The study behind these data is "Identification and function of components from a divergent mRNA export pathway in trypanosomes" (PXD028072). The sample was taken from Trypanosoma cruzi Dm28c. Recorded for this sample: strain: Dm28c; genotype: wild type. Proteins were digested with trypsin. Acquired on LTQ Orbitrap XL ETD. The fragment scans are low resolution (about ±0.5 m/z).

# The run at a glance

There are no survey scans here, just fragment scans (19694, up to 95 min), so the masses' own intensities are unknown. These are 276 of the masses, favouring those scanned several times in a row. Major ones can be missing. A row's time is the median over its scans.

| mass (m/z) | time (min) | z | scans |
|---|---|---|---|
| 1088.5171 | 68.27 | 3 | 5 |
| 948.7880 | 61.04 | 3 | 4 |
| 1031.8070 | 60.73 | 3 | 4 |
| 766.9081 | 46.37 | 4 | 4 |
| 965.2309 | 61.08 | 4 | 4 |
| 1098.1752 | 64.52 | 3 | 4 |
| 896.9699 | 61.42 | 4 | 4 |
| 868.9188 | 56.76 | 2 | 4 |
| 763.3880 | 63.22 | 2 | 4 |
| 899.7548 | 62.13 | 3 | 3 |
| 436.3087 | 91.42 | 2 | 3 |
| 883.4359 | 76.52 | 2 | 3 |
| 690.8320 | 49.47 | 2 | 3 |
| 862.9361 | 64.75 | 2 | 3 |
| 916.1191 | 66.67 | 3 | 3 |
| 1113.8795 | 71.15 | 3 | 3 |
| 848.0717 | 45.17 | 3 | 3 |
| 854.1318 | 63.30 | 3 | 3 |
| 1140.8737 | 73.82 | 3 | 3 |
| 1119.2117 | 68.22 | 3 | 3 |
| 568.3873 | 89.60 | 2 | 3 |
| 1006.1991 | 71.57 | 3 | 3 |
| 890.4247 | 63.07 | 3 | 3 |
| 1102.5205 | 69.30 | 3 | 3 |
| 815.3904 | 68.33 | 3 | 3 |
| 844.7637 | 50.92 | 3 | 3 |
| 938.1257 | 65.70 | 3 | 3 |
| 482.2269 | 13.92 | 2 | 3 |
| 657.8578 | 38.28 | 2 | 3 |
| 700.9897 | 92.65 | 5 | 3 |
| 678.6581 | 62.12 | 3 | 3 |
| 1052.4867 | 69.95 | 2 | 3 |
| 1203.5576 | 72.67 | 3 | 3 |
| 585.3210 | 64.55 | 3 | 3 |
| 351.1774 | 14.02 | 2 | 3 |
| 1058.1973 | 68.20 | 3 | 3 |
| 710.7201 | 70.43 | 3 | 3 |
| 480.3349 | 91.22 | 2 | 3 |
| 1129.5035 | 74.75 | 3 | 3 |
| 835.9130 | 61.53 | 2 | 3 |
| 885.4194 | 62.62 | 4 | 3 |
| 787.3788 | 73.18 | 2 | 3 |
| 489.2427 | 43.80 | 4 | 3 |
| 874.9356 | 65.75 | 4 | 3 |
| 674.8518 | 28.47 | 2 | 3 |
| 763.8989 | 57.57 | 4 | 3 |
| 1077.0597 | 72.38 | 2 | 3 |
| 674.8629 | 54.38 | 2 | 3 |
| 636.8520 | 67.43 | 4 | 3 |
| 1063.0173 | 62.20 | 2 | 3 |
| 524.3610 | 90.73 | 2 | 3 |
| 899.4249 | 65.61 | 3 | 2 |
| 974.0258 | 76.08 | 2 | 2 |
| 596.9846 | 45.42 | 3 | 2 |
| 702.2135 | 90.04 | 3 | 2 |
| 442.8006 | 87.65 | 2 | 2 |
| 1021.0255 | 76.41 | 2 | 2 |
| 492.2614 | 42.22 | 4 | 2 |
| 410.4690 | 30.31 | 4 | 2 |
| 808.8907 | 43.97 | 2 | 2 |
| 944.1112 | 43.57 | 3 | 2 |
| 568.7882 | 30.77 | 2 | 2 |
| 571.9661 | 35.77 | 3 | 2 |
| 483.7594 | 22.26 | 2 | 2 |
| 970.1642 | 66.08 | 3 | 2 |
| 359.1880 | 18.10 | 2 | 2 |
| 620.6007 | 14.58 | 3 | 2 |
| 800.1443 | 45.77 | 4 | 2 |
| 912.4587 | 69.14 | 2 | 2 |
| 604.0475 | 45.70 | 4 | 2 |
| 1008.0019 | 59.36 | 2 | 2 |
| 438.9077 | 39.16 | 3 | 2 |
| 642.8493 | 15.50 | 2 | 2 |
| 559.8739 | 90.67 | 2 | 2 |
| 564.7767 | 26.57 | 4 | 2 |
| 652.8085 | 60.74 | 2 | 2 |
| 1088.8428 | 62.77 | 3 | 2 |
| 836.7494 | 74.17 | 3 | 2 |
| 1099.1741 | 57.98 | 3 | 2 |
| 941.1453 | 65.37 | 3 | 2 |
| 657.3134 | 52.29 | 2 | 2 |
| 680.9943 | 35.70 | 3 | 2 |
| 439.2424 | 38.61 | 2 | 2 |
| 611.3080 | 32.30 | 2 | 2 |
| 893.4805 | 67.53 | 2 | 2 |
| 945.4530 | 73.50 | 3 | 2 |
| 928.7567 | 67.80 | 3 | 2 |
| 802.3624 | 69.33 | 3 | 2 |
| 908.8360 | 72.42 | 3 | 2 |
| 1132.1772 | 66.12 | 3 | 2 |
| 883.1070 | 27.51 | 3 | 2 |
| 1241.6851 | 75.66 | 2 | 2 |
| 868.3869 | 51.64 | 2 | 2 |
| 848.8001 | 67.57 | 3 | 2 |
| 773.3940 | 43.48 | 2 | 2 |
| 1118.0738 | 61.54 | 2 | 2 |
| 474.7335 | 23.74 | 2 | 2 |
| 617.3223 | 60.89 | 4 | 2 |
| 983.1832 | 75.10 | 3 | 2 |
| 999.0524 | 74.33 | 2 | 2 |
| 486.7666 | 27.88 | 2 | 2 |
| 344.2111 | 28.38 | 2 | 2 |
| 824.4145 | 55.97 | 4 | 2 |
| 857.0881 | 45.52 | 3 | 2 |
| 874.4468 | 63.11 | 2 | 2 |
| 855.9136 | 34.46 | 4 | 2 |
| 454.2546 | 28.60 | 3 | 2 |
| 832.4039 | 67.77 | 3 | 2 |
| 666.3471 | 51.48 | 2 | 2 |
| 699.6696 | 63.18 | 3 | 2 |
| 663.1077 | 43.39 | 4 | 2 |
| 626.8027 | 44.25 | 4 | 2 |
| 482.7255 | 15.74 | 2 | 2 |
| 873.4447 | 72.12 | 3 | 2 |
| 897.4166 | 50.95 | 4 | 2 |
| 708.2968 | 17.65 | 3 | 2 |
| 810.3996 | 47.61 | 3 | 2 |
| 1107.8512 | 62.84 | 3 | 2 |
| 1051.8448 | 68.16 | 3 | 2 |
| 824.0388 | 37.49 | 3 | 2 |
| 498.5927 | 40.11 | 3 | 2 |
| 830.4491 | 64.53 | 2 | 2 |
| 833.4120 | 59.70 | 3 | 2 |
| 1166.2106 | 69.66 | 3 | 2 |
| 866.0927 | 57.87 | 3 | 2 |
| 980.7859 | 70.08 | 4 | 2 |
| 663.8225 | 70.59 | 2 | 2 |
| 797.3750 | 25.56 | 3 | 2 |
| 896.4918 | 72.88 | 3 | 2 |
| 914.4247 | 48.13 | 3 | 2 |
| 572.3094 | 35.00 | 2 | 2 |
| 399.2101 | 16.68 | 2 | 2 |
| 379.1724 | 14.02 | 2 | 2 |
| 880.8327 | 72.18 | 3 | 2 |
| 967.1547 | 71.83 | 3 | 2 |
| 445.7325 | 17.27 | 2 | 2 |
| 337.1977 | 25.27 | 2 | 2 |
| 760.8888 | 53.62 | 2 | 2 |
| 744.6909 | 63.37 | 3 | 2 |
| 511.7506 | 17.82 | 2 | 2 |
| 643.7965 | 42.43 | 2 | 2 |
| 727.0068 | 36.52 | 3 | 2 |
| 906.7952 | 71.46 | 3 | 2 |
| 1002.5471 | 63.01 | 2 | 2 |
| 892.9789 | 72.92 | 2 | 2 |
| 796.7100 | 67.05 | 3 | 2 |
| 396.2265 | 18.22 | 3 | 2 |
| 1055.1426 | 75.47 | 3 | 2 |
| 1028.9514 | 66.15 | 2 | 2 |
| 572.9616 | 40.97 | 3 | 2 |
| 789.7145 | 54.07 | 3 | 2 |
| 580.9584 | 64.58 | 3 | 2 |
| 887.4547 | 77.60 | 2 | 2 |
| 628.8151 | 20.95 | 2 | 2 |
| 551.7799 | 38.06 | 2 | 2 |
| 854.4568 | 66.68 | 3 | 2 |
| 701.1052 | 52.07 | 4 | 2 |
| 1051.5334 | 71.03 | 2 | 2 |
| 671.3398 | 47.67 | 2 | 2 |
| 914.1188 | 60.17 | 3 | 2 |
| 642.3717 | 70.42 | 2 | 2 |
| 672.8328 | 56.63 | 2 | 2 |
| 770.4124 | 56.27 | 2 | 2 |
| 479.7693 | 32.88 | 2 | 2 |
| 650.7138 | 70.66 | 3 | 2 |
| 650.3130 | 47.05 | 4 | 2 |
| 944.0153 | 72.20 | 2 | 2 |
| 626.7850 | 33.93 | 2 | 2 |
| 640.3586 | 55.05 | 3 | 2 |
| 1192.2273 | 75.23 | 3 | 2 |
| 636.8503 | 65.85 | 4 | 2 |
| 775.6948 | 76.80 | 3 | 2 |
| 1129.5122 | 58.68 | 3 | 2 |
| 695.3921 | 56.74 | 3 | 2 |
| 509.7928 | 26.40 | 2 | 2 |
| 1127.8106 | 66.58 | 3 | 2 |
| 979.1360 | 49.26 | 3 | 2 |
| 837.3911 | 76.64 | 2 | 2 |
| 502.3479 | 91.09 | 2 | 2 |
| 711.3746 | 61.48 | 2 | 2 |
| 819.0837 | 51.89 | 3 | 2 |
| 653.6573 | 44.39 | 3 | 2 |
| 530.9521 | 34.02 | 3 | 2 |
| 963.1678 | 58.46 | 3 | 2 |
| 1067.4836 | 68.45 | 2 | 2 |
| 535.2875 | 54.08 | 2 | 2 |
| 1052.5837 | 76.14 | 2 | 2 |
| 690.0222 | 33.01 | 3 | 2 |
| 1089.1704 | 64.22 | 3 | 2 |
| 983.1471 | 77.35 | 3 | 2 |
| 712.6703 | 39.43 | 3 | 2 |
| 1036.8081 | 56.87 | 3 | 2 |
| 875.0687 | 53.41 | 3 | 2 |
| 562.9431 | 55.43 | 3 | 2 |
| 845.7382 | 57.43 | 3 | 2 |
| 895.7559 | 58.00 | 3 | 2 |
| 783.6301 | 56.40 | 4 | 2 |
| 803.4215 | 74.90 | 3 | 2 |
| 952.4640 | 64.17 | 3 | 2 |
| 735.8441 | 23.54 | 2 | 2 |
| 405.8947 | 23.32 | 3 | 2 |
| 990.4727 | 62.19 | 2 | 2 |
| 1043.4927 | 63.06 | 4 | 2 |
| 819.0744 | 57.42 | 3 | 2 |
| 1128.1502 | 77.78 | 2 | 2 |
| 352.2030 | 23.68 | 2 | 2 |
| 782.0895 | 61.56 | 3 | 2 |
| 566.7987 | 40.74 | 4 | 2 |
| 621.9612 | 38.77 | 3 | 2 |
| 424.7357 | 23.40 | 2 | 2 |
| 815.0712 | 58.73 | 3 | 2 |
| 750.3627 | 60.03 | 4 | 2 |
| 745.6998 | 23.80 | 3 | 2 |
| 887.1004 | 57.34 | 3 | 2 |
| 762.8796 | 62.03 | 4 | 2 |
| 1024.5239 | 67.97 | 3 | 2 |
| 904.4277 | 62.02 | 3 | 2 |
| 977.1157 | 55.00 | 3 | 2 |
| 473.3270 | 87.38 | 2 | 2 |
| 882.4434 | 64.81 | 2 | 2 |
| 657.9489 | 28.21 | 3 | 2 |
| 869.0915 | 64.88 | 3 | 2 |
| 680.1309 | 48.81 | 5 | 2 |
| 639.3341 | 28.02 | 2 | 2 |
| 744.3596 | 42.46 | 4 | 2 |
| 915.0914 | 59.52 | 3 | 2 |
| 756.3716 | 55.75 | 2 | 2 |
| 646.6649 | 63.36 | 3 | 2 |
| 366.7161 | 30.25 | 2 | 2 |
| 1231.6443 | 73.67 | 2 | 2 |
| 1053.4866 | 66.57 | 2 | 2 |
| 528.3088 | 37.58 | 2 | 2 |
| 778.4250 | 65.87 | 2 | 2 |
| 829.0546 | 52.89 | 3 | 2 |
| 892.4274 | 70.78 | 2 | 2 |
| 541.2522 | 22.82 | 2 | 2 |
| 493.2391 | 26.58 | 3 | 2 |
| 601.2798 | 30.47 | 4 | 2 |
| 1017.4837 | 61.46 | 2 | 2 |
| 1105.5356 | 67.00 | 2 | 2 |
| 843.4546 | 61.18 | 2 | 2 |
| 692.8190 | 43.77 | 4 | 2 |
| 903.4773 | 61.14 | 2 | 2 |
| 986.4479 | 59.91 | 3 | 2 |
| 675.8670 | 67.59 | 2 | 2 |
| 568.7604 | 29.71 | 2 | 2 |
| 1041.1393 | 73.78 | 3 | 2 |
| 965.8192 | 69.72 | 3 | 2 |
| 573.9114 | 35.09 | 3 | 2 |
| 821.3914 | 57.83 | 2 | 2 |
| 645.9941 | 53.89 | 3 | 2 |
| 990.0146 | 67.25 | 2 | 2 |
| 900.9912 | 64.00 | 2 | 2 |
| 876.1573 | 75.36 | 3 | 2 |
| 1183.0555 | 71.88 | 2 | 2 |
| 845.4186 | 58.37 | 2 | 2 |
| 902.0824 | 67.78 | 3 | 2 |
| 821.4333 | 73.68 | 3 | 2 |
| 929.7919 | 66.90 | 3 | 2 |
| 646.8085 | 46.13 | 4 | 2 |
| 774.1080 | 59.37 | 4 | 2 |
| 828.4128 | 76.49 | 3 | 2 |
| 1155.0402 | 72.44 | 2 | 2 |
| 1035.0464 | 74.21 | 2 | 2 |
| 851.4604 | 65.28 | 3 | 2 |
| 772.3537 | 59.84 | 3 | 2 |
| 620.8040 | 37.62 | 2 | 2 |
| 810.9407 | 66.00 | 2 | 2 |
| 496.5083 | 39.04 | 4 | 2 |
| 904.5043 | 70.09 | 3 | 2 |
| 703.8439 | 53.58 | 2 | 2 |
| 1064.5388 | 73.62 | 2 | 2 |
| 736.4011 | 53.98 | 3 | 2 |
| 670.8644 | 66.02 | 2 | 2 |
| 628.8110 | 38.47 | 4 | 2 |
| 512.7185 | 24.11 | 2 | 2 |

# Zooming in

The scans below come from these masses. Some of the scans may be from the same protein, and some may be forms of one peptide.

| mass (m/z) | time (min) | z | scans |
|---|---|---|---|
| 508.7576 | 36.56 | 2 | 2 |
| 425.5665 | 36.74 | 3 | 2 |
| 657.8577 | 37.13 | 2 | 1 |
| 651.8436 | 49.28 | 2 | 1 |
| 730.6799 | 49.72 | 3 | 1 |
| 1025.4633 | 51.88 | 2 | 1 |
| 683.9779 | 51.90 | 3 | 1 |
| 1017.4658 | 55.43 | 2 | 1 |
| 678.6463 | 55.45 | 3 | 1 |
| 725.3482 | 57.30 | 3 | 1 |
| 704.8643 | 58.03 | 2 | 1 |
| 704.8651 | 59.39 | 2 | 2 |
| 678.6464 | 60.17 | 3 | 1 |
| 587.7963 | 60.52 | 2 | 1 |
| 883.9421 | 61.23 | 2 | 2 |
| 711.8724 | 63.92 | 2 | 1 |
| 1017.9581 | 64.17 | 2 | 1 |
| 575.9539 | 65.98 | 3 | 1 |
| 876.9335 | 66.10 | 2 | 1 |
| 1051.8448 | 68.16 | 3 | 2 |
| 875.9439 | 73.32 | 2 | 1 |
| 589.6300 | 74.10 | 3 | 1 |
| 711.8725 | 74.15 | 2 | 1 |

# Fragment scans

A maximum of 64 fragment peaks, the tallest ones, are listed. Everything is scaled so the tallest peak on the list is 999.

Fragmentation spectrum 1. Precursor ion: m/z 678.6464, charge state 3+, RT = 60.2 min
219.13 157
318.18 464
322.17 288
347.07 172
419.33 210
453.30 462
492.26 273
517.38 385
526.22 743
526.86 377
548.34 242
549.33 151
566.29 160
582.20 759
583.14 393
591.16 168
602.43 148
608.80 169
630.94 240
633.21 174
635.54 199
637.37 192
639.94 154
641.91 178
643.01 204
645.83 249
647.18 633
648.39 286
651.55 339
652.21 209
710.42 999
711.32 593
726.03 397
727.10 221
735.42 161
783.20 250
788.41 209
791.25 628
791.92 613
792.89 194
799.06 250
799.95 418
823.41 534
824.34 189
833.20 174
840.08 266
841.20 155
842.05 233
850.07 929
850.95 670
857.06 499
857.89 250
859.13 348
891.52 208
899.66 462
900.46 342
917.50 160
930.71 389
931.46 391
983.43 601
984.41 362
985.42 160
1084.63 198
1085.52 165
Best match: M(ox)AVTFVGNNTC(cam)IQEMFR
Estimated confidence: 0.99
From: Tubulin beta chain (P08562)
Assigned peaks: 219.13 = b(2), 318.18 = b(3), 322.17 = y(2), 453.30 = y(3), 492.26 = y(7)^2, 517.38 = b(10)-H2O^2, 526.22 = b(10)^2, 548.34 = b(5)-H2O, 566.29 = b(5), 582.20 = y(4), 637.37 = a(6), 710.42 = y(5), 711.32 = y(5)+i, 791.25 = b(14)^2, 823.41 = y(6), 824.34 = y(6)+i, 857.06 = b(15)^2, 859.13 = y(14)^2, 930.71 = b(16)^2, 983.43 = y(7), 984.41 = y(7)+i, 1084.63 = y(8), 1085.52 = y(8)+i

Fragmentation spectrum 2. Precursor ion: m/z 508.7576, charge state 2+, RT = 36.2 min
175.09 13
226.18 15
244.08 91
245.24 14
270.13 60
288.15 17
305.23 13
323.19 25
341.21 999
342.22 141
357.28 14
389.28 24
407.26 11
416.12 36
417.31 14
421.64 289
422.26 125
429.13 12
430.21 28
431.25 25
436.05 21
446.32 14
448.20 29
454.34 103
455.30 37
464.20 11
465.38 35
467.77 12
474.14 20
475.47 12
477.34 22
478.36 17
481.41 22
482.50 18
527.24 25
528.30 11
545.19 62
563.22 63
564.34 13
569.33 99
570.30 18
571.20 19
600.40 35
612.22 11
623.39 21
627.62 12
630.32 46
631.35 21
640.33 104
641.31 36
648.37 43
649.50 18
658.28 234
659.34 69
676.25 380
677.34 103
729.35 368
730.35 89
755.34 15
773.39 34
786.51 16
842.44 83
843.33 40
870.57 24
Best match: SSIC(cam)DIPPK
Estimated confidence: 0.99
From: Tubulin beta chain (P08562)
Assigned peaks: 244.08 = y(2), 270.13 = b(3)-H2O, 323.19 = y(3)-H2O, 341.21 = y(3), 421.64 = y(7)^2, 430.21 = b(4)-H2O, 448.20 = b(4), 454.34 = y(4), 455.30 = y(4)+i, 465.38 = y(8)^2, 545.19 = b(5)-H2O, 563.22 = b(5), 564.34 = b(5)+i, 569.33 = y(5), 570.30 = y(5)+i, 648.37 = a(6), 658.28 = b(6)-H2O, 659.34 = b(6)-H2O+i, 676.25 = b(6), 677.34 = b(6)+i, 729.35 = y(6), 730.35 = y(6)+i, 773.39 = b(7), 842.44 = y(7), 843.33 = y(7)+i

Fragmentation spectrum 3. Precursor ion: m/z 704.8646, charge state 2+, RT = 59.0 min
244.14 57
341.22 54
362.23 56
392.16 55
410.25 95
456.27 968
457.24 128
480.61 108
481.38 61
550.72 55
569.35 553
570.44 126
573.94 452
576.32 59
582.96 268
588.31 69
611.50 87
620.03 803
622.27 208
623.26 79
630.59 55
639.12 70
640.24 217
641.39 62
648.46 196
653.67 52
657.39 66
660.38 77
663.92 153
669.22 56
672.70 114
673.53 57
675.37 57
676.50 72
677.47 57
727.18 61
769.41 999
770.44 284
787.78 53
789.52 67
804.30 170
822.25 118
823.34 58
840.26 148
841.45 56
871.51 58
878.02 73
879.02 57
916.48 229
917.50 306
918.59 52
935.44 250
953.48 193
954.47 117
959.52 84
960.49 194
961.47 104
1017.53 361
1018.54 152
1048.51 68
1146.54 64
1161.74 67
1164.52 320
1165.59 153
Best match: IMM(ox)TFSIIPS(fo)PK
Estimated confidence: 0.90
From: Tubulin beta chain (P08562)
Assigned peaks: 244.14 = y(2), 341.22 = y(3)-H2O, 392.16 = b(3), 456.27 = y(4), 457.24 = y(4)+i, 569.35 = y(5), 570.44 = y(5)+i, 573.94 = y(10)-H2O^2, 582.96 = y(10)^2, 622.27 = b(5)-H2O, 640.24 = b(5), 641.39 = b(5)+i, 648.46 = y(11)^2, 727.18 = b(6), 769.41 = y(7), 770.44 = y(7)+i, 840.26 = b(7), 841.45 = b(7)+i, 916.48 = y(8), 935.44 = b(8)-H2O, 953.48 = b(8), 954.47 = b(8)+i, 1017.53 = y(9), 1018.54 = y(9)+i, 1146.54 = y(10)-H2O, 1164.52 = y(10)

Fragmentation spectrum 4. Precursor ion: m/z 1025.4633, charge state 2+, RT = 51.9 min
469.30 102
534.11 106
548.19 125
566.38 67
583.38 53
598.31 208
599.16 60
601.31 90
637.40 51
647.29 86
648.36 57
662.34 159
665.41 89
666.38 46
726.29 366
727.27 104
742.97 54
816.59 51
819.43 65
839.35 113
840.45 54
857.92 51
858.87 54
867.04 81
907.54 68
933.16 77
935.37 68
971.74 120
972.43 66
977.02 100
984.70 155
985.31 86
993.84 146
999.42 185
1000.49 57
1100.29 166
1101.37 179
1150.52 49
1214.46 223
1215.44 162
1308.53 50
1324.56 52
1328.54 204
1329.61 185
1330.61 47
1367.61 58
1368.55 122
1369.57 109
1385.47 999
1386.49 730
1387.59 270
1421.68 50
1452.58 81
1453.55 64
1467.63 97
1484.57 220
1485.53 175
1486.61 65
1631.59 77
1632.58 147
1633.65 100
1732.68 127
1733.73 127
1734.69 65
Compared with scan 1, this peptide measures about 15.99 Da heavier. The peaks in common include that scan's b(5). Shifted by that mass: scan 1's y(3) to 469.30, y(4) to 598.31, y(5) to 726.29, y(6) to 839.35, y(7) to 999.42.
Best match: M(ox)AVTFVGNNTC(cam)IQEM(ox)FR
Estimated confidence: 0.99
From: Tubulin beta chain (P08562)
Assigned peaks: 469.30 = y(3), 548.19 = b(5)-H2O, 566.38 = b(5), 598.31 = y(4), 599.16 = y(4)+i, 637.40 = a(6), 647.29 = b(6)-H2O, 665.41 = b(6), 666.38 = b(6)+i, 726.29 = y(5), 727.27 = y(5)+i, 742.97 = y(12)^2, 816.59 = y(13)^2, 819.43 = b(8)-NH3, 839.35 = y(6), 840.45 = y(6)+i, 857.92 = y(14)-H2O^2, 867.04 = y(14)^2, 907.54 = y(15)-H2O^2, 999.42 = y(7), 1000.49 = y(7)+i, 1100.29 = y(8), 1214.46 = y(9), 1215.44 = y(9)+i, 1324.56 = b(12), 1328.54 = y(10), 1329.61 = y(10)+i, 1367.61 = y(11)-H2O, 1368.55 = y(11)-NH3, 1369.57 = y(11)-NH3+i, 1385.47 = y(11), 1386.49 = y(11)+i, 1452.58 = b(13), 1453.55 = b(13)+i, 1467.63 = y(12)-NH3, 1484.57 = y(12), 1485.53 = y(12)+i, 1631.59 = y(13), 1732.68 = y(14), 1733.73 = y(14)+i

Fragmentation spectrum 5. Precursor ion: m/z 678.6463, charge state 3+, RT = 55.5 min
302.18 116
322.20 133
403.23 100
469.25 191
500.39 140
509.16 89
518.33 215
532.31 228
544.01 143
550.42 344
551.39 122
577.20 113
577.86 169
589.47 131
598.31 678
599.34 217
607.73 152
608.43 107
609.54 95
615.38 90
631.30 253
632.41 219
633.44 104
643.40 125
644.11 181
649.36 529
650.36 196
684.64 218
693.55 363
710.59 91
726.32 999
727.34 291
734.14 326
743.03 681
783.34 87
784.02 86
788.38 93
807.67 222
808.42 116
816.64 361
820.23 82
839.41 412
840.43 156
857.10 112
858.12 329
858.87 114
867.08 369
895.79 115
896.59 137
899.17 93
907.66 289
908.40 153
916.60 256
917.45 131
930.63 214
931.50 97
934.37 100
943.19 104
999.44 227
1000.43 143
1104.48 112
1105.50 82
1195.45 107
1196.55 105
Same precursor as scan 1, but 5 min earlier. A modification may sit on another residue here, which would move the fragments between the two sites. The peaks in common include scan 1's b(15)^2, b(16)^2 and y(2).
Best match: MAVTFVGNNTC(cam)IQEM(ox)FR
Estimated confidence: 0.99
From: Tubulin beta chain (P08562)
Assigned peaks: 302.18 = b(3), 322.20 = y(2), 403.23 = b(4), 469.25 = y(3), 500.39 = y(7)^2, 518.33 = b(10)^2, 532.31 = b(5)-H2O, 550.42 = b(5) or y(8)^2, 589.47 = b(11)-H2O^2, 598.31 = y(4), 599.34 = y(4)+i, 607.73 = y(9)^2, 631.30 = b(6)-H2O, 649.36 = b(6), 650.36 = b(6)+i, 693.55 = y(11)^2, 726.32 = y(5), 727.34 = y(5)+i, 743.03 = y(12)^2, 783.34 = b(14)^2, 816.64 = y(13)^2, 839.41 = y(6), 840.43 = y(6)+i, 857.10 = b(15)^2, 867.08 = y(14)^2, 916.60 = y(15)^2, 930.63 = b(16)^2, 934.37 = b(9), 999.44 = y(7), 1000.43 = y(7)+i, 1195.45 = b(11)

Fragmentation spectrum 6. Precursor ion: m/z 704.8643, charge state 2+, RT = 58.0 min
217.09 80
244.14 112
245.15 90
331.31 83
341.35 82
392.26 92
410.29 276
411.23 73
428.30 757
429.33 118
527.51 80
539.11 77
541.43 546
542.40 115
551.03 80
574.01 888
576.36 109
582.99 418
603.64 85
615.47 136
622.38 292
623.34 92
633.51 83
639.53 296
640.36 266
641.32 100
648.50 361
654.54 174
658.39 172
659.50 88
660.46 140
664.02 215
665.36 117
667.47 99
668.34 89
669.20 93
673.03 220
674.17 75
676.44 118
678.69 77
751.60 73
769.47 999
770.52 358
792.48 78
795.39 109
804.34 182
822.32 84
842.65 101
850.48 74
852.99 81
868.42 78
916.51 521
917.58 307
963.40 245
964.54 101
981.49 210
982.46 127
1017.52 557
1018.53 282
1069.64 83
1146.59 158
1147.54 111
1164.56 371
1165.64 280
Same precursor as scan 3. A modification may sit on another residue here, which would move the fragments between the two sites. The peaks in common include that scan's b(5), y(2), y(7), y(8), y(9), y(10), y(10)^2 and y(11)^2.
Best match: IMM(ox)TFS(fo)IIPSPK
Estimated confidence: 0.90
From: Tubulin beta chain (P08562)
Assigned peaks: 217.09 = a(2), 244.14 = y(2), 245.15 = b(2), 331.31 = y(3), 392.26 = b(3), 410.29 = y(4)-H2O, 428.30 = y(4), 429.33 = y(4)+i, 541.43 = y(5), 542.40 = y(5)+i, 574.01 = y(10)-H2O^2, 582.99 = y(10)^2, 622.38 = b(5)-H2O, 623.34 = b(5)-H2O+i, 640.36 = b(5), 641.32 = b(5)+i, 648.50 = y(11)^2, 654.54 = y(6), 751.60 = y(7)-H2O, 769.47 = y(7), 770.52 = y(7)+i, 850.48 = b(7)-H2O, 868.42 = b(7), 916.51 = y(8), 917.58 = y(8)+i, 981.49 = b(8), 982.46 = b(8)+i, 1017.52 = y(9), 1018.53 = y(9)+i, 1146.59 = y(10)-H2O, 1147.54 = y(10)-H2O+i, 1164.56 = y(10)

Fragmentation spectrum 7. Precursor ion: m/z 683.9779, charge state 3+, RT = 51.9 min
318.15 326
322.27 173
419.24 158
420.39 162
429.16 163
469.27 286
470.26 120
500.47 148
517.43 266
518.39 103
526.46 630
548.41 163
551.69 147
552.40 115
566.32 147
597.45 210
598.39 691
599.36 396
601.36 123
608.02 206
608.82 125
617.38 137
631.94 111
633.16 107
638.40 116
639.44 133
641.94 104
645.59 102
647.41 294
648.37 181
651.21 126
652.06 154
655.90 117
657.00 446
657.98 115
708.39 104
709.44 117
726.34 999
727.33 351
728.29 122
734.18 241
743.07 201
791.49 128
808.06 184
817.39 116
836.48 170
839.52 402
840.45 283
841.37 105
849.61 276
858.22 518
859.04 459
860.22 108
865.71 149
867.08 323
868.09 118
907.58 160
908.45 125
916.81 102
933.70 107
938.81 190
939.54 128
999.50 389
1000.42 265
The same neutral mass as scan 4, in a different charge state and at about the same time. The peaks in common include that scan's b(5), y(3), y(4), y(5), y(6), y(7), y(12)^2 and y(14)^2.
Best match: M(ox)AVTFVGNNTC(cam)IQEM(ox)FR
Estimated confidence: 0.99
From: Tubulin beta chain (P08562)
Assigned peaks: 318.15 = b(3), 322.27 = y(2), 419.24 = b(4), 420.39 = y(6)^2, 469.27 = y(3), 470.26 = y(3)+i, 526.46 = b(10)^2, 566.32 = b(5), 598.39 = y(4), 608.02 = y(9)^2, 647.41 = b(6)-H2O, 708.39 = y(5)-H2O, 726.34 = y(5), 727.33 = y(5)+i, 743.07 = y(12)^2, 791.49 = b(14)^2, 836.48 = b(8), 839.52 = y(6), 867.08 = y(14)^2, 999.50 = y(7), 1000.42 = y(7)+i

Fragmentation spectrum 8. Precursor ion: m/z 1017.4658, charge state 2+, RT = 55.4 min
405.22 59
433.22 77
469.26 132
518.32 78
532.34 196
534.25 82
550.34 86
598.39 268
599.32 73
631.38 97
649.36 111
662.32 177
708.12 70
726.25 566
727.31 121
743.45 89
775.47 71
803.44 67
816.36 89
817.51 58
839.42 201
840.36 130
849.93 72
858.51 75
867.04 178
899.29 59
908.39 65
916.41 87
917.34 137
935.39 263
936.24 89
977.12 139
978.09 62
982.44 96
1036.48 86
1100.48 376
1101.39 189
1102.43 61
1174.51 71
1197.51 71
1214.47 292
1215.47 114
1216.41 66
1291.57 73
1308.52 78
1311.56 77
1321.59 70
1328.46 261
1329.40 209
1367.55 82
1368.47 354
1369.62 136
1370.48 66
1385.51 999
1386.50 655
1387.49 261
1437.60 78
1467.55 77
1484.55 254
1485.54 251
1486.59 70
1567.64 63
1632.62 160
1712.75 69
The same neutral mass as scan 5, in a different charge state and at about the same time. Shared peaks include that scan's b(6), y(3), y(4), y(5), y(6), y(13)^2 and y(14)^2.
Best match: MAVTFVGNNTC(cam)IQEM(ox)FR
Estimated confidence: 0.99
From: Tubulin beta chain (P08562)
Assigned peaks: 469.26 = y(3), 532.34 = b(5)-H2O, 550.34 = b(5), 598.39 = y(4), 599.32 = y(4)+i, 631.38 = b(6)-H2O, 649.36 = b(6), 708.12 = y(5)-H2O, 726.25 = y(5), 727.31 = y(5)+i, 803.44 = b(8)-NH3, 816.36 = y(13)^2, 839.42 = y(6), 840.36 = y(6)+i, 867.04 = y(14)^2, 916.41 = b(9)-H2O or y(15)^2, 917.34 = b(9)-NH3, 982.44 = y(7)-NH3, 1100.48 = y(8), 1101.39 = y(8)+i, 1197.51 = y(9)-NH3, 1214.47 = y(9), 1215.47 = y(9)+i, 1291.57 = b(12)-NH3, 1308.52 = b(12), 1311.56 = y(10)-NH3, 1328.46 = y(10), 1329.40 = y(10)+i, 1367.55 = y(11)-H2O, 1368.47 = y(11)-NH3, 1369.62 = y(11)-NH3+i, 1385.51 = y(11), 1386.50 = y(11)+i, 1467.55 = y(12)-NH3, 1484.55 = y(12), 1485.54 = y(12)+i, 1712.75 = b(15)

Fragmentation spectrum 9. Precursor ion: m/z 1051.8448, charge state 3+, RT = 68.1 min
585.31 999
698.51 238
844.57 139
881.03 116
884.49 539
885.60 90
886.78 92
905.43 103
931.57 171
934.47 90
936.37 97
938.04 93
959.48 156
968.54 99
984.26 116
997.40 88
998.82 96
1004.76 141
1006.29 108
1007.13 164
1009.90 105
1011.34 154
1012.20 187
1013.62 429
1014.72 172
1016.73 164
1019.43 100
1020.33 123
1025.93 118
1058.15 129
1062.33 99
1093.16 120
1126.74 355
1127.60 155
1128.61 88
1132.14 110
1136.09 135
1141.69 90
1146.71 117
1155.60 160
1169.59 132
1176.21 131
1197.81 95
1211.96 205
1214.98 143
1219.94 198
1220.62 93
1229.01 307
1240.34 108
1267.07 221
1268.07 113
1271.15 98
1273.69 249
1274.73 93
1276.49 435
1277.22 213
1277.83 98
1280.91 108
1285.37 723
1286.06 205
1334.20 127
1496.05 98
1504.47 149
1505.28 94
Best match: EVDEQMLNVQNKN(deam)SSYFIEWIPNNIK
Estimated confidence: 0.35
Runners-up: EVDEQMLNVQN(deam)KNSSYFIEWIPNNIK (0.25); EVDEQMLNVQ(deam)NKNSSYFIEWIPNNIK (0.15); EVDEQMLN(deam)VQNKNSSYFIEWIPNNIK (0.05); something else (0.20)
The site of the modification is ambiguous.
From: Tubulin beta chain (P08562)
Assigned peaks (top candidate): 585.31 = y(5), 698.51 = y(6), 884.49 = y(7), 885.60 = y(7)+i, 959.48 = b(8), 1013.62 = y(8), 1126.74 = y(9), 1127.60 = y(9)+i, 1169.59 = b(10)-NH3, 1211.96 = y(20)^2, 1229.01 = b(20)^2, 1273.69 = y(10), 1274.73 = y(10)+i, 1277.22 = y(21)^2, 1285.37 = b(21)^2

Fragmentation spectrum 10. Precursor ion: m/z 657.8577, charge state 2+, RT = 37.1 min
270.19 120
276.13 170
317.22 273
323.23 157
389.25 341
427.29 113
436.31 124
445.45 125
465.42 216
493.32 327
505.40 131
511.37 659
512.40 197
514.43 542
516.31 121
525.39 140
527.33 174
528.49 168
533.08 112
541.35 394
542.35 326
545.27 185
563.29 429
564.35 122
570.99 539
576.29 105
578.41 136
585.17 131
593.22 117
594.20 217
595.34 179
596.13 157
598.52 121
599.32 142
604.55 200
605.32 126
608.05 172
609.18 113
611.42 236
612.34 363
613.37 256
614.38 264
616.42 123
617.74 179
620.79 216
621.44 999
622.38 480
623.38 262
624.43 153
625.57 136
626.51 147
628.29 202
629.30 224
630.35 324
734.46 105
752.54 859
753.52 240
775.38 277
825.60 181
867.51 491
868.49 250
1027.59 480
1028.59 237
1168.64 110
Relative to scan 2, the neutral mass is about 298.20 Da heavier. Shared peaks include that scan's b(5). Moved by the same mass, divided by the ion's charge: that scan's y(4) to 752.54 (y(7) here), y(5) to 867.51 (y(8) here), y(6) to 1027.59 (y(9) here), y(7)^2 to 570.99 (y(10)^2 here), y(8)^2 to 614.38 (y(11)^2 here).
Best match: SSIC(cam)DIPPKGLK
Estimated confidence: 0.99
From: Tubulin beta chain (P08562)
Assigned peaks: 270.19 = b(3)-H2O, 317.22 = y(3), 427.29 = y(4)-H2O, 445.45 = y(4), 514.43 = y(9)^2, 525.39 = y(5)-NH3, 545.27 = b(5)-H2O, 563.29 = b(5), 564.35 = b(5)+i, 570.99 = y(10)^2, 614.38 = y(11)^2, 752.54 = y(7), 753.52 = y(7)+i, 867.51 = y(8), 868.49 = y(8)+i, 1027.59 = y(9), 1028.59 = y(9)+i, 1168.64 = b(11)

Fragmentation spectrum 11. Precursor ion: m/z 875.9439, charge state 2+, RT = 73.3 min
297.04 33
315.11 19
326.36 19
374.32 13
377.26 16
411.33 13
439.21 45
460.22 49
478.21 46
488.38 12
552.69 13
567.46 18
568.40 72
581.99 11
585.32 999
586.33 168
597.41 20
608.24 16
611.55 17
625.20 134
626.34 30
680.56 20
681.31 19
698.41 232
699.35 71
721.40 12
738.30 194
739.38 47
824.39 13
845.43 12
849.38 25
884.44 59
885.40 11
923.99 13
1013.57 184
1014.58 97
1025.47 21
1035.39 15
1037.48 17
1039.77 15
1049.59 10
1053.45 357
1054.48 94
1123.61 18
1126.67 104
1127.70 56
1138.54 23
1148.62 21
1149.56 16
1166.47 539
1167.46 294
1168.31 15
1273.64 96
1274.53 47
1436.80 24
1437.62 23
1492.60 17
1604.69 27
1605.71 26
Best match: (+26)-NSSYFIEWIPNNIK
Estimated confidence: 0.90
From: Tubulin beta chain (P08562)
Assigned peaks: 297.04 = b(3)-H2O, 315.11 = b(3), 460.22 = b(4)-H2O, 478.21 = b(4), 568.40 = y(5)-NH3, 585.32 = y(5), 586.33 = y(5)+i, 608.24 = b(5)-NH3, 625.20 = b(5), 626.34 = b(5)+i, 698.41 = y(6), 699.35 = y(6)+i, 738.30 = b(6), 739.38 = b(6)+i, 849.38 = b(7)-H2O, 884.44 = y(7), 885.40 = y(7)+i, 1013.57 = y(8), 1014.58 = y(8)+i, 1025.47 = a(8), 1035.39 = b(8)-H2O, 1053.45 = b(8), 1054.48 = b(8)+i, 1126.67 = y(9), 1127.70 = y(9)+i, 1138.54 = a(9), 1148.62 = b(9)-H2O, 1166.47 = b(9), 1167.46 = b(9)+i, 1273.64 = y(10), 1274.53 = y(10)+i, 1436.80 = y(11), 1437.62 = y(11)+i, 1604.69 = b(13), 1605.71 = b(13)+i

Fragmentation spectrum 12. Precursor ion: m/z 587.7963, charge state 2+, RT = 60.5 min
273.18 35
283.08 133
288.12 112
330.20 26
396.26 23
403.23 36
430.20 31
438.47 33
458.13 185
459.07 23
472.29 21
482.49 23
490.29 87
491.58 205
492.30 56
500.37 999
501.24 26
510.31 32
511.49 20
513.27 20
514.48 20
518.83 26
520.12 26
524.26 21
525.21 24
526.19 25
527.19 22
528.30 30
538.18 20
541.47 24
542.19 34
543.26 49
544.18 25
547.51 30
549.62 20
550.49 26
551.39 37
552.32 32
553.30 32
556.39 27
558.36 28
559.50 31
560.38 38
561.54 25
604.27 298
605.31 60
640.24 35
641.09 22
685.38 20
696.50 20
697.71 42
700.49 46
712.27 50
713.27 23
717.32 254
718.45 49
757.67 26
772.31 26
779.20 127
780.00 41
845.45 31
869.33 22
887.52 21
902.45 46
Best match: (fo)-FPGQLNSDLR
Estimated confidence: 0.90
From: Tubulin beta chain (P08562)
Assigned peaks: 273.18 = b(2), 288.12 = y(2), 330.20 = b(3), 403.23 = y(3), 430.20 = a(4), 458.13 = b(4), 459.07 = b(4)+i, 490.29 = y(4), 500.37 = y(9)^2, 553.30 = b(5)-H2O, 604.27 = y(5), 605.31 = y(5)+i, 685.38 = b(6), 717.32 = y(6), 718.45 = y(6)+i, 772.31 = b(7), 845.45 = y(7), 869.33 = b(8)-H2O, 902.45 = y(8)

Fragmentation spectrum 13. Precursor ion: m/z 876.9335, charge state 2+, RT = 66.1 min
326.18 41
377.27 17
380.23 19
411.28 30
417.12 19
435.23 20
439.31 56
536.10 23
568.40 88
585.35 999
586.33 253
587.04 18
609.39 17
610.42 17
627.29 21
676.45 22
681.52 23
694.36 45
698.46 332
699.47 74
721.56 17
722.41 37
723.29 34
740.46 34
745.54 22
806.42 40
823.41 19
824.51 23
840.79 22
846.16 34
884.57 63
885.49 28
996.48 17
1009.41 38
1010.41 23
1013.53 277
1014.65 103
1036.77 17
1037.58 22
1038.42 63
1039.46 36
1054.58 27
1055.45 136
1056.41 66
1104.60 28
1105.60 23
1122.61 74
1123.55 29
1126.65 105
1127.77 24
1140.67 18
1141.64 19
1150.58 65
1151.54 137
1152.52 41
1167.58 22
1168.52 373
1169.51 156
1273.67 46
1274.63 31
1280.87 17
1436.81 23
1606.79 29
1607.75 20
Best match: (fo)-NSSYFIEWIPNNIK
Estimated confidence: 0.35
Runners-up: NSS(fo)YFIEWIPNNIK (0.25); NS(fo)SYFIEWIPNNIK (0.25)
The site of the modification is ambiguous.
From: Tubulin beta chain (P08562)
Assigned peaks (top candidate): 568.40 = y(5)-NH3, 585.35 = y(5), 586.33 = y(5)+i, 627.29 = b(5), 698.46 = y(6), 699.47 = y(6)+i, 722.41 = b(6)-H2O, 740.46 = b(6), 884.57 = y(7), 885.49 = y(7)+i, 996.48 = y(8)-NH3, 1013.53 = y(8), 1014.65 = y(8)+i, 1037.58 = b(8)-H2O, 1038.42 = b(8)-NH3, 1039.46 = b(8)-NH3+i, 1055.45 = b(8), 1056.41 = b(8)+i, 1126.65 = y(9), 1127.77 = y(9)+i, 1150.58 = b(9)-H2O, 1151.54 = b(9)-NH3, 1152.52 = b(9)-NH3+i, 1168.52 = b(9), 1169.51 = b(9)+i, 1273.67 = y(10), 1274.63 = y(10)+i, 1436.81 = y(11), 1606.79 = b(13), 1607.75 = b(13)+i

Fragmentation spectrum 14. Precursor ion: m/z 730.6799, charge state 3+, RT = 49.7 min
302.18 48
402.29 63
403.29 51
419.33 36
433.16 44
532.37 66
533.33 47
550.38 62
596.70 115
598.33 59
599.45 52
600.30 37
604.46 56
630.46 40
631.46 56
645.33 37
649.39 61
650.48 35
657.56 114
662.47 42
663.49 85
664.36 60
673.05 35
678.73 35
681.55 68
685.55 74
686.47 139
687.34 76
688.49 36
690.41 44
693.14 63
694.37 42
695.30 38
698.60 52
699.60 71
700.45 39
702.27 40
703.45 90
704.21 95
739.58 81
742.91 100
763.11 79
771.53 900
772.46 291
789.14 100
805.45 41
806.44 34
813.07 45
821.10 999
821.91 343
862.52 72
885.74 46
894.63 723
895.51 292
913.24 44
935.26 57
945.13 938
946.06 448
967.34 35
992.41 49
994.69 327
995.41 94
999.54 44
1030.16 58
Against scan 5, this peptide measures about 156.10 Da heavier. The peaks in common include that scan's b(3) and b(6). Moved by the same mass, divided by the ion's charge: scan 5's y(6) to 995.41 (y(7) here), y(11)^2 to 771.53 (y(12)^2 here), y(12)^2 to 821.10 (y(13)^2 here), y(13)^2 to 894.63 (y(14)^2 here), y(14)^2 to 945.13 (y(15)^2 here).
Best match: MAVTFVGNNTC(cam)IQEM(ox)FRR
Estimated confidence: 0.99
From: Tubulin beta chain (P08562)
Assigned peaks: 302.18 = b(3), 550.38 = b(5), 596.70 = y(14)^3, 649.39 = b(6), 650.48 = b(6)+i, 657.56 = y(16)-H2O^3, 663.49 = y(16)^3, 742.91 = y(11)^2, 771.53 = y(12)^2, 821.10 = y(13)^2, 894.63 = y(14)^2, 945.13 = y(15)^2, 994.69 = y(16)^2, 995.41 = y(7), 1030.16 = y(17)^2

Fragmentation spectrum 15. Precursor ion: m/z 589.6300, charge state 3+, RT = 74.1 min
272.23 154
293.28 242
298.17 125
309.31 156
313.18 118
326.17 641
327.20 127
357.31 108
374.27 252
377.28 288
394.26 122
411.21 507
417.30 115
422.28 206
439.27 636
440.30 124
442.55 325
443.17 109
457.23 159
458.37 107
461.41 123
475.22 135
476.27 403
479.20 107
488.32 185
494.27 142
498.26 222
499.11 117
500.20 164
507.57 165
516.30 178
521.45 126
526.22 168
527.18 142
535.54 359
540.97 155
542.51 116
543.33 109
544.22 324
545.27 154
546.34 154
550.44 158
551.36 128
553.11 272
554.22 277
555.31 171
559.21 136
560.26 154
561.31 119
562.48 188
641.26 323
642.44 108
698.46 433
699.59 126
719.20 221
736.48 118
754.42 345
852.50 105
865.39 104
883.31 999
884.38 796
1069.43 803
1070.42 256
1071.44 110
Compared with scan 11, the neutral mass is about 15.99 Da heavier. Recurring here: that scan's y(6). Shifted by that mass: scan 11's b(4) to 494.27, b(5) to 641.26, b(8) to 1069.43.
Best match: (ac)-NSSYFIEWIPNNIK
Estimated confidence: 0.90
From: Tubulin beta chain (P08562)
Assigned peaks: 293.28 = y(5)^2, 374.27 = y(3), 442.55 = b(7)^2 or y(7)^2, 476.27 = b(4)-H2O, 488.32 = y(4), 494.27 = b(4), 507.57 = y(8)^2, 535.54 = b(8)^2, 641.26 = b(5), 642.44 = b(5)+i, 698.46 = y(6), 699.59 = y(6)+i, 719.20 = y(11)^2, 754.42 = b(12)^2 or b(6), 865.39 = b(7)-H2O, 883.31 = b(7), 1069.43 = b(8), 1070.42 = b(8)+i

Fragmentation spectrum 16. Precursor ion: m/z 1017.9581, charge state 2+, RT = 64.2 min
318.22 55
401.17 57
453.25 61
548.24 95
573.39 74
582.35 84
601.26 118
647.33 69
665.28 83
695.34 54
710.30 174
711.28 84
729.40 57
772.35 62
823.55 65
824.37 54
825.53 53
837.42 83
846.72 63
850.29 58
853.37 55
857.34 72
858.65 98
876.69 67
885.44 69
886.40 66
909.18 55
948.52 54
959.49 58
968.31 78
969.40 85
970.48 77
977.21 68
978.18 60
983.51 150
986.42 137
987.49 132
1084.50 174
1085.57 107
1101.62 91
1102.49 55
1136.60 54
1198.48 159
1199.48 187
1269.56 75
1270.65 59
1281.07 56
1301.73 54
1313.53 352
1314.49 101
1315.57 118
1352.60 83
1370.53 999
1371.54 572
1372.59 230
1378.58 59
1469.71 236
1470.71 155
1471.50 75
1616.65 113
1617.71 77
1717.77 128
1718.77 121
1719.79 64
Relative to scan 1, the neutral mass is about 0.98 Da heavier. The peaks in common include that scan's b(3), y(3), y(4), y(5), y(6), y(7) and y(8).
Best match: M(ox)AVTFVGN(deam)NTC(cam)IQEMFR
Estimated confidence: 0.85
Runners-up: M(ox)AVTFVGNN(deam)TC(cam)IQEMFR (0.15)
The site of the modification is ambiguous.
From: Tubulin beta chain (P08562)
Assigned peaks (top candidate): 318.22 = b(3), 401.17 = b(4)-H2O, 453.25 = y(3), 548.24 = b(5)-H2O, 582.35 = y(4), 647.33 = b(6)-H2O, 665.28 = b(6), 710.30 = y(5), 711.28 = y(5)+i, 823.55 = y(6), 837.42 = b(8), 983.51 = y(7), 1084.50 = y(8), 1085.57 = y(8)+i, 1198.48 = y(9), 1313.53 = y(10), 1314.49 = y(10)+i, 1352.60 = y(11)-H2O, 1370.53 = y(11), 1371.54 = y(11)+i, 1469.71 = y(12), 1470.71 = y(12)+i, 1616.65 = y(13), 1617.71 = y(13)+i, 1717.77 = y(14), 1718.77 = y(14)+i

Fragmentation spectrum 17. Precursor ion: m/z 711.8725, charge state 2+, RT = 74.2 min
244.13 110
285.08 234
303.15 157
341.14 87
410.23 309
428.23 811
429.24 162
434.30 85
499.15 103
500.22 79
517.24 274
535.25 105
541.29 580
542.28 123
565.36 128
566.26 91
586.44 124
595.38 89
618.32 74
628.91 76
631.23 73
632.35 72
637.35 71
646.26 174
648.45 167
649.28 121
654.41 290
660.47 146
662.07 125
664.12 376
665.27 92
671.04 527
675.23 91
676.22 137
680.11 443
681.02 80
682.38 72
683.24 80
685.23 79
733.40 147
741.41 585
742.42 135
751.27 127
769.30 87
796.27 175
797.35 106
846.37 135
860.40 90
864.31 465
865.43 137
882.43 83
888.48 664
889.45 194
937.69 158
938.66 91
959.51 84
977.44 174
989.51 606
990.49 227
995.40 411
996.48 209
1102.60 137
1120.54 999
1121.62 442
Against scan 6, the neutral mass is about 14.02 Da heavier. Recurring here: that scan's y(2), y(4), y(5) and y(6). Shifted by that mass: that scan's b(7) to 882.43, b(8) to 995.40.
Best match: (ac)-IM(ox)MTFSIIPSPK
Estimated confidence: 0.80
Runners-up: something else (0.20)
From: Tubulin beta chain (P08562), if the peptide is right
Assigned peaks: 244.13 = y(2), 285.08 = b(2)-H2O, 303.15 = b(2), 410.23 = y(4)-H2O, 428.23 = y(4), 429.24 = y(4)+i, 517.24 = b(4)-H2O, 535.25 = b(4), 541.29 = y(5), 542.28 = y(5)+i, 637.35 = y(6)-NH3, 654.41 = y(6), 682.38 = b(5), 741.41 = y(7), 742.42 = y(7)+i, 751.27 = b(6)-H2O, 769.30 = b(6), 864.31 = b(7)-H2O, 865.43 = b(7)-H2O+i, 882.43 = b(7), 888.48 = y(8), 889.45 = y(8)+i, 977.44 = b(8)-H2O, 989.51 = y(9), 990.49 = y(9)+i, 995.40 = b(8), 996.48 = b(8)+i, 1102.60 = y(10)-H2O, 1120.54 = y(10), 1121.62 = y(10)+i

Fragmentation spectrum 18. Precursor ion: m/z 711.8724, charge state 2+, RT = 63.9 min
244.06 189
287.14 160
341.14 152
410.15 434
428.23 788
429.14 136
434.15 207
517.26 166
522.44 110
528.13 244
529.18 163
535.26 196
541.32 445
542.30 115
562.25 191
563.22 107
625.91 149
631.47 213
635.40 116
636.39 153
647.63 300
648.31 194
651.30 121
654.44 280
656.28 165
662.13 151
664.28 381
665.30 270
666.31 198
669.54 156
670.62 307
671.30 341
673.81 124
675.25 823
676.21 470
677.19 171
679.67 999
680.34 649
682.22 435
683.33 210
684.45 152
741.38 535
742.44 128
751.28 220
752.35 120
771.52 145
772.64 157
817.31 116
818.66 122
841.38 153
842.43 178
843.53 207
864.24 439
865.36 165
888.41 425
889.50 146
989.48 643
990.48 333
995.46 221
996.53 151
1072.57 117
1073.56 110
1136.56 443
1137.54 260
Compared with scan 6, the neutral mass is about 14.02 Da heavier. The peaks in common include scan 6's y(2), y(4), y(5) and y(6). Shifted by that mass: that scan's b(8) to 995.46.
Best match: (ac)-IMM(ox)TFSIIPSPK
Estimated confidence: 0.65
Runners-up: something else (0.35)
From: Tubulin beta chain (P08562), if the peptide is right
Assigned peaks: 244.06 = y(2), 287.14 = b(2), 410.15 = y(4)-H2O, 428.23 = y(4), 429.14 = y(4)+i, 434.15 = b(3), 517.26 = b(4)-H2O, 535.26 = b(4), 541.32 = y(5), 542.30 = y(5)+i, 636.39 = y(6)-H2O, 654.44 = y(6), 664.28 = b(5)-H2O, 682.22 = b(5), 683.33 = b(5)+i, 741.38 = y(7), 742.44 = y(7)+i, 751.28 = b(6)-H2O, 752.35 = b(6)-H2O+i, 888.41 = y(8), 889.50 = y(8)+i, 989.48 = y(9), 990.48 = y(9)+i, 995.46 = b(8), 996.53 = b(8)+i, 1136.56 = y(10), 1137.54 = y(10)+i

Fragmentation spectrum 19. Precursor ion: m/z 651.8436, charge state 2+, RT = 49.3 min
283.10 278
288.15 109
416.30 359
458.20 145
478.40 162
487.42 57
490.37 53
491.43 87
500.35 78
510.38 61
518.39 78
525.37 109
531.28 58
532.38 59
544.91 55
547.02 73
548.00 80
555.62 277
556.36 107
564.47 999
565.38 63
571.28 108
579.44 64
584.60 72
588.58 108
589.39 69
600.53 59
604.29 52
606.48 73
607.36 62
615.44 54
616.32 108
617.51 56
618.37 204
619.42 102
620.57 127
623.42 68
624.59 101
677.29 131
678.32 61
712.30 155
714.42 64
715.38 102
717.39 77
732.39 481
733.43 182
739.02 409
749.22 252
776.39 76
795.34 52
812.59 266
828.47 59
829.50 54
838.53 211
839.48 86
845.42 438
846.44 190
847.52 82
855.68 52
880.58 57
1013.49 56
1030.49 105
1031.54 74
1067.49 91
Relative to scan 12, this peptide measures about 128.09 Da heavier. The peaks in common include that scan's b(4). Moved by the same mass: that scan's y(2) to 416.30 (y(3) here), y(3) to 531.28 (y(4) here), y(4) to 618.37 (y(5) here), y(5) to 732.39 (y(6) here), y(6) to 845.42 (y(7) here).
Best match: (fo)-FPGQLNSDLRK
Estimated confidence: 0.90
From: Tubulin beta chain (P08562)
Assigned peaks: 416.30 = y(3), 458.20 = b(4), 478.40 = y(8)-H2O^2, 487.42 = y(8)^2, 531.28 = y(4), 564.47 = y(10)^2, 571.28 = b(5), 618.37 = y(5), 619.42 = y(5)+i, 714.42 = y(6)-H2O, 715.38 = y(6)-NH3, 732.39 = y(6), 733.43 = y(6)+i, 828.47 = y(7)-NH3, 845.42 = y(7), 846.44 = y(7)+i, 1013.49 = y(9)-NH3, 1030.49 = y(9), 1031.54 = y(9)+i

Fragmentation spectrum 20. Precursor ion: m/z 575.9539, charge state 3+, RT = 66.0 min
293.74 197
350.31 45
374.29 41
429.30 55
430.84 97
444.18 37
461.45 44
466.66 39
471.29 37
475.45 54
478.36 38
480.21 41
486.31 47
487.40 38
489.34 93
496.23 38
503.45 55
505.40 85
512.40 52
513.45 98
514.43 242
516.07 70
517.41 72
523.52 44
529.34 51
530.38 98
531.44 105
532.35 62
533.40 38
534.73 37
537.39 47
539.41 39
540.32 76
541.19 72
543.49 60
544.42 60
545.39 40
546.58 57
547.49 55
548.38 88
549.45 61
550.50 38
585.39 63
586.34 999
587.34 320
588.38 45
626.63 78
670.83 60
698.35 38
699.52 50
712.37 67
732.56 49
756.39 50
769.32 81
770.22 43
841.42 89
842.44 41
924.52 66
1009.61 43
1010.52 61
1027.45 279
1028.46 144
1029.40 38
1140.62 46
Best match: NSSYFIEWIPN(deam)NIK
Estimated confidence: 0.70
Runners-up: NSSYFIEWIPNN(deam)IK (0.10); something else (0.20)
The site of the modification is ambiguous.
From: Tubulin beta chain (P08562), if the peptide is right
Assigned peaks (top candidate): 293.74 = y(5)^2, 374.29 = y(3), 471.29 = y(4)-H2O, 489.34 = y(4), 505.40 = b(8)-H2O^2, 514.43 = b(8)^2, 586.34 = y(5), 587.34 = y(5)+i, 699.52 = y(6), 712.37 = b(6), 841.42 = b(7), 842.44 = b(7)+i, 1027.45 = b(8), 1028.46 = b(8)+i, 1140.62 = b(9)

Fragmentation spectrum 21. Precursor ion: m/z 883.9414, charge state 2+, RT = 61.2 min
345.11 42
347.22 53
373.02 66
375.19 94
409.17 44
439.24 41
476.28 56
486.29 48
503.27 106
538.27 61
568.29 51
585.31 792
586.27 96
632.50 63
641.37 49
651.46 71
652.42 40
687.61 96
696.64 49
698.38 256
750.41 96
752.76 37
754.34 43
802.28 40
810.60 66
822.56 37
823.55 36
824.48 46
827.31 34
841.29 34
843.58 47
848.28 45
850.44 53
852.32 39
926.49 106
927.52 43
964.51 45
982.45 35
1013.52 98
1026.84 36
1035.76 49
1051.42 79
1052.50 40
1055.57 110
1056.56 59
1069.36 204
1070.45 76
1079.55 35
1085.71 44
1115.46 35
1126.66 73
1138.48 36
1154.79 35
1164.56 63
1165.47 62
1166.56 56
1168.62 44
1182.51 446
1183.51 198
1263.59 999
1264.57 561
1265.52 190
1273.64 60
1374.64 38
Best match: (ac)-NSSYFIEWIPNNIK
Estimated confidence: 0.40
Runners-up: something else (0.60)
From: Tubulin beta chain (P08562), if the peptide is right
Assigned peaks: 476.28 = b(4)-H2O, 568.29 = y(5)-NH3, 585.31 = y(5), 586.27 = y(5)+i, 641.37 = b(5), 698.38 = y(6), 754.34 = b(6), 1013.52 = y(8), 1051.42 = b(8)-H2O, 1069.36 = b(8), 1070.45 = b(8)+i, 1126.66 = y(9), 1164.56 = b(9)-H2O, 1182.51 = b(9), 1183.51 = b(9)+i, 1273.64 = y(10)

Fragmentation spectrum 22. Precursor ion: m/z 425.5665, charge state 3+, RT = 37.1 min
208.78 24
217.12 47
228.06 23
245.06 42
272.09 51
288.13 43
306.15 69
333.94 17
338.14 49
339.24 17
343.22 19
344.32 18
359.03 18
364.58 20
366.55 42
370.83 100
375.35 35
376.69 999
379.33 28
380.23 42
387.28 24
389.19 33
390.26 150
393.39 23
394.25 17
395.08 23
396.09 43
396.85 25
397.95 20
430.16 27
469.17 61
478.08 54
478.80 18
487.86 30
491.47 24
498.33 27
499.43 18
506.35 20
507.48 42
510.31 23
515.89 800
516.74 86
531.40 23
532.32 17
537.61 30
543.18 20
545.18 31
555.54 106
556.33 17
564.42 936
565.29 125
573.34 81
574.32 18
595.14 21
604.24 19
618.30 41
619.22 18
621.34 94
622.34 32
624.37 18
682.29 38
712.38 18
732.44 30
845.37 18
Relative to scan 19, the neutral mass is about 27.99 Da lighter. Recurring here: scan 19's y(4), y(5), y(6) and y(10)^2. Shifted by that mass: scan 19's b(5) to 543.18.
Best match: FPGQLNSDLRK
Estimated confidence: 0.99
From: Tubulin beta chain (P08562)
Assigned peaks: 217.12 = a(2), 376.69 = y(10)^3, 515.89 = y(9)^2, 531.40 = y(4), 543.18 = b(5), 564.42 = y(10)^2, 618.30 = y(5), 619.22 = y(5)+i, 732.44 = y(6)

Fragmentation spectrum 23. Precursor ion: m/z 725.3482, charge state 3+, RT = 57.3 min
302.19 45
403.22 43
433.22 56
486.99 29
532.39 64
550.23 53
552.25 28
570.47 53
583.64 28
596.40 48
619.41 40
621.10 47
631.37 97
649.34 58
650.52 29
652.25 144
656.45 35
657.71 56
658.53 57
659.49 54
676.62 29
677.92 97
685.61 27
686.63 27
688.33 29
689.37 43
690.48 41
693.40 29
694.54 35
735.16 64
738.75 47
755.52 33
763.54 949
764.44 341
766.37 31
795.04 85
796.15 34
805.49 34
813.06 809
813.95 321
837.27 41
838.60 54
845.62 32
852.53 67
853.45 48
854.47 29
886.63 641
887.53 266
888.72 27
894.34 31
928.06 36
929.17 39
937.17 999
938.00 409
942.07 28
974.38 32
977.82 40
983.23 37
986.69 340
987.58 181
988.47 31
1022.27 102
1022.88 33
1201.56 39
Relative to scan 14, this peptide measures about 16.00 Da lighter. The peaks in common include scan 14's b(3), b(5) and b(6). Moved by the same mass, divided by the ion's charge: scan 14's y(12)^2 to 763.54, y(13)^2 to 813.06, y(14)^2 to 886.63, y(15)^2 to 937.17, y(16)^2 to 986.69.
Best match: MAVTFVGNNTC(cam)IQEMFRR
Estimated confidence: 0.99
From: Tubulin beta chain (P08562)
Assigned peaks: 302.19 = b(3), 403.22 = b(4), 550.23 = b(5), 631.37 = b(6)-H2O, 649.34 = b(6), 650.52 = b(6)+i, 652.25 = y(16)-H2O^3, 677.92 = y(10)^2, 688.33 = b(7)-H2O, 763.54 = y(12)^2, 813.06 = y(13)^2, 886.63 = y(14)^2, 937.17 = y(15)^2, 986.69 = y(16)^2, 1022.27 = y(17)^2

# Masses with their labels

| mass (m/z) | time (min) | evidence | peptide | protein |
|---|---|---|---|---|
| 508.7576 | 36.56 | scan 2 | SSIC(cam)DIPPK | Tubulin beta chain (P08562) |
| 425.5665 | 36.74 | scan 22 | FPGQLNSDLRK | Tubulin beta chain (P08562) |
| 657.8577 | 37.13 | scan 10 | SSIC(cam)DIPPKGLK | Tubulin beta chain (P08562) |
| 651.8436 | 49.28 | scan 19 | (fo)-FPGQLNSDLRK | Tubulin beta chain (P08562) |
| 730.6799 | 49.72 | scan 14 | MAVTFVGNNTC(cam)IQEM(ox)FRR | Tubulin beta chain (P08562) |
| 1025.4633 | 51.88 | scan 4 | M(ox)AVTFVGNNTC(cam)IQEM(ox)FR | Tubulin beta chain (P08562) |
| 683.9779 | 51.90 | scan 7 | M(ox)AVTFVGNNTC(cam)IQEM(ox)FR | Tubulin beta chain (P08562) |
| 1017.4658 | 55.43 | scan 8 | MAVTFVGNNTC(cam)IQEM(ox)FR | Tubulin beta chain (P08562) |
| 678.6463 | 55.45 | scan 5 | MAVTFVGNNTC(cam)IQEM(ox)FR | Tubulin beta chain (P08562) |
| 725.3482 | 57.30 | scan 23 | MAVTFVGNNTC(cam)IQEMFRR | Tubulin beta chain (P08562) |
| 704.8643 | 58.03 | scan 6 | IMM(ox)TFS(fo)IIPSPK | Tubulin beta chain (P08562) |
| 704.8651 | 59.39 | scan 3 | IMM(ox)TFSIIPS(fo)PK | Tubulin beta chain (P08562) |
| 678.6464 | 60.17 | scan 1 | M(ox)AVTFVGNNTC(cam)IQEMFR | Tubulin beta chain (P08562) |
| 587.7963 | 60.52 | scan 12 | (fo)-FPGQLNSDLR | Tubulin beta chain (P08562) |
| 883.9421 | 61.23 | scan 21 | (ac)-NSSYFIEWIPNNIK (only a guess) | Tubulin beta chain (P08562), if the peptide is right |
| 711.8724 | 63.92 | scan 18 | (ac)-IMM(ox)TFSIIPSPK (uncertain) | Tubulin beta chain (P08562), if the peptide is right |
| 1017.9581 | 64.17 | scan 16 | M(ox)AVTFVGN(deam)NTC(cam)IQEMFR (site uncertain) | Tubulin beta chain (P08562) |
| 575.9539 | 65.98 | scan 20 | NSSYFIEWIPN(deam)NIK (uncertain) | Tubulin beta chain (P08562), if the peptide is right |
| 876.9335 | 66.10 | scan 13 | (fo)-NSSYFIEWIPNNIK (site uncertain) | Tubulin beta chain (P08562) |
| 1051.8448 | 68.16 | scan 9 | EVDEQMLNVQNKN(deam)SSYFIEWIPNNIK (site uncertain) | Tubulin beta chain (P08562) |
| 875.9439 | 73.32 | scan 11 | (+26)-NSSYFIEWIPNNIK | Tubulin beta chain (P08562) |
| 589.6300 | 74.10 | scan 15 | (ac)-NSSYFIEWIPNNIK | Tubulin beta chain (P08562) |
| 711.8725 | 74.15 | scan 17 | (ac)-IM(ox)MTFSIIPSPK (uncertain) | Tubulin beta chain (P08562), if the peptide is right |

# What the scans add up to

- Scans 1, 2, 3, 4, 5, 6, 7, 8, 9, 10, 11, 12, 13, 14, 15, 16, 19, 22 and 23: 9 peptides of Tubulin beta chain (P08562). These scans cover residues 163-174, 242-252 and 325-380 of its 442 residues. Scans 17, 18, 20 and 21 may belong here too.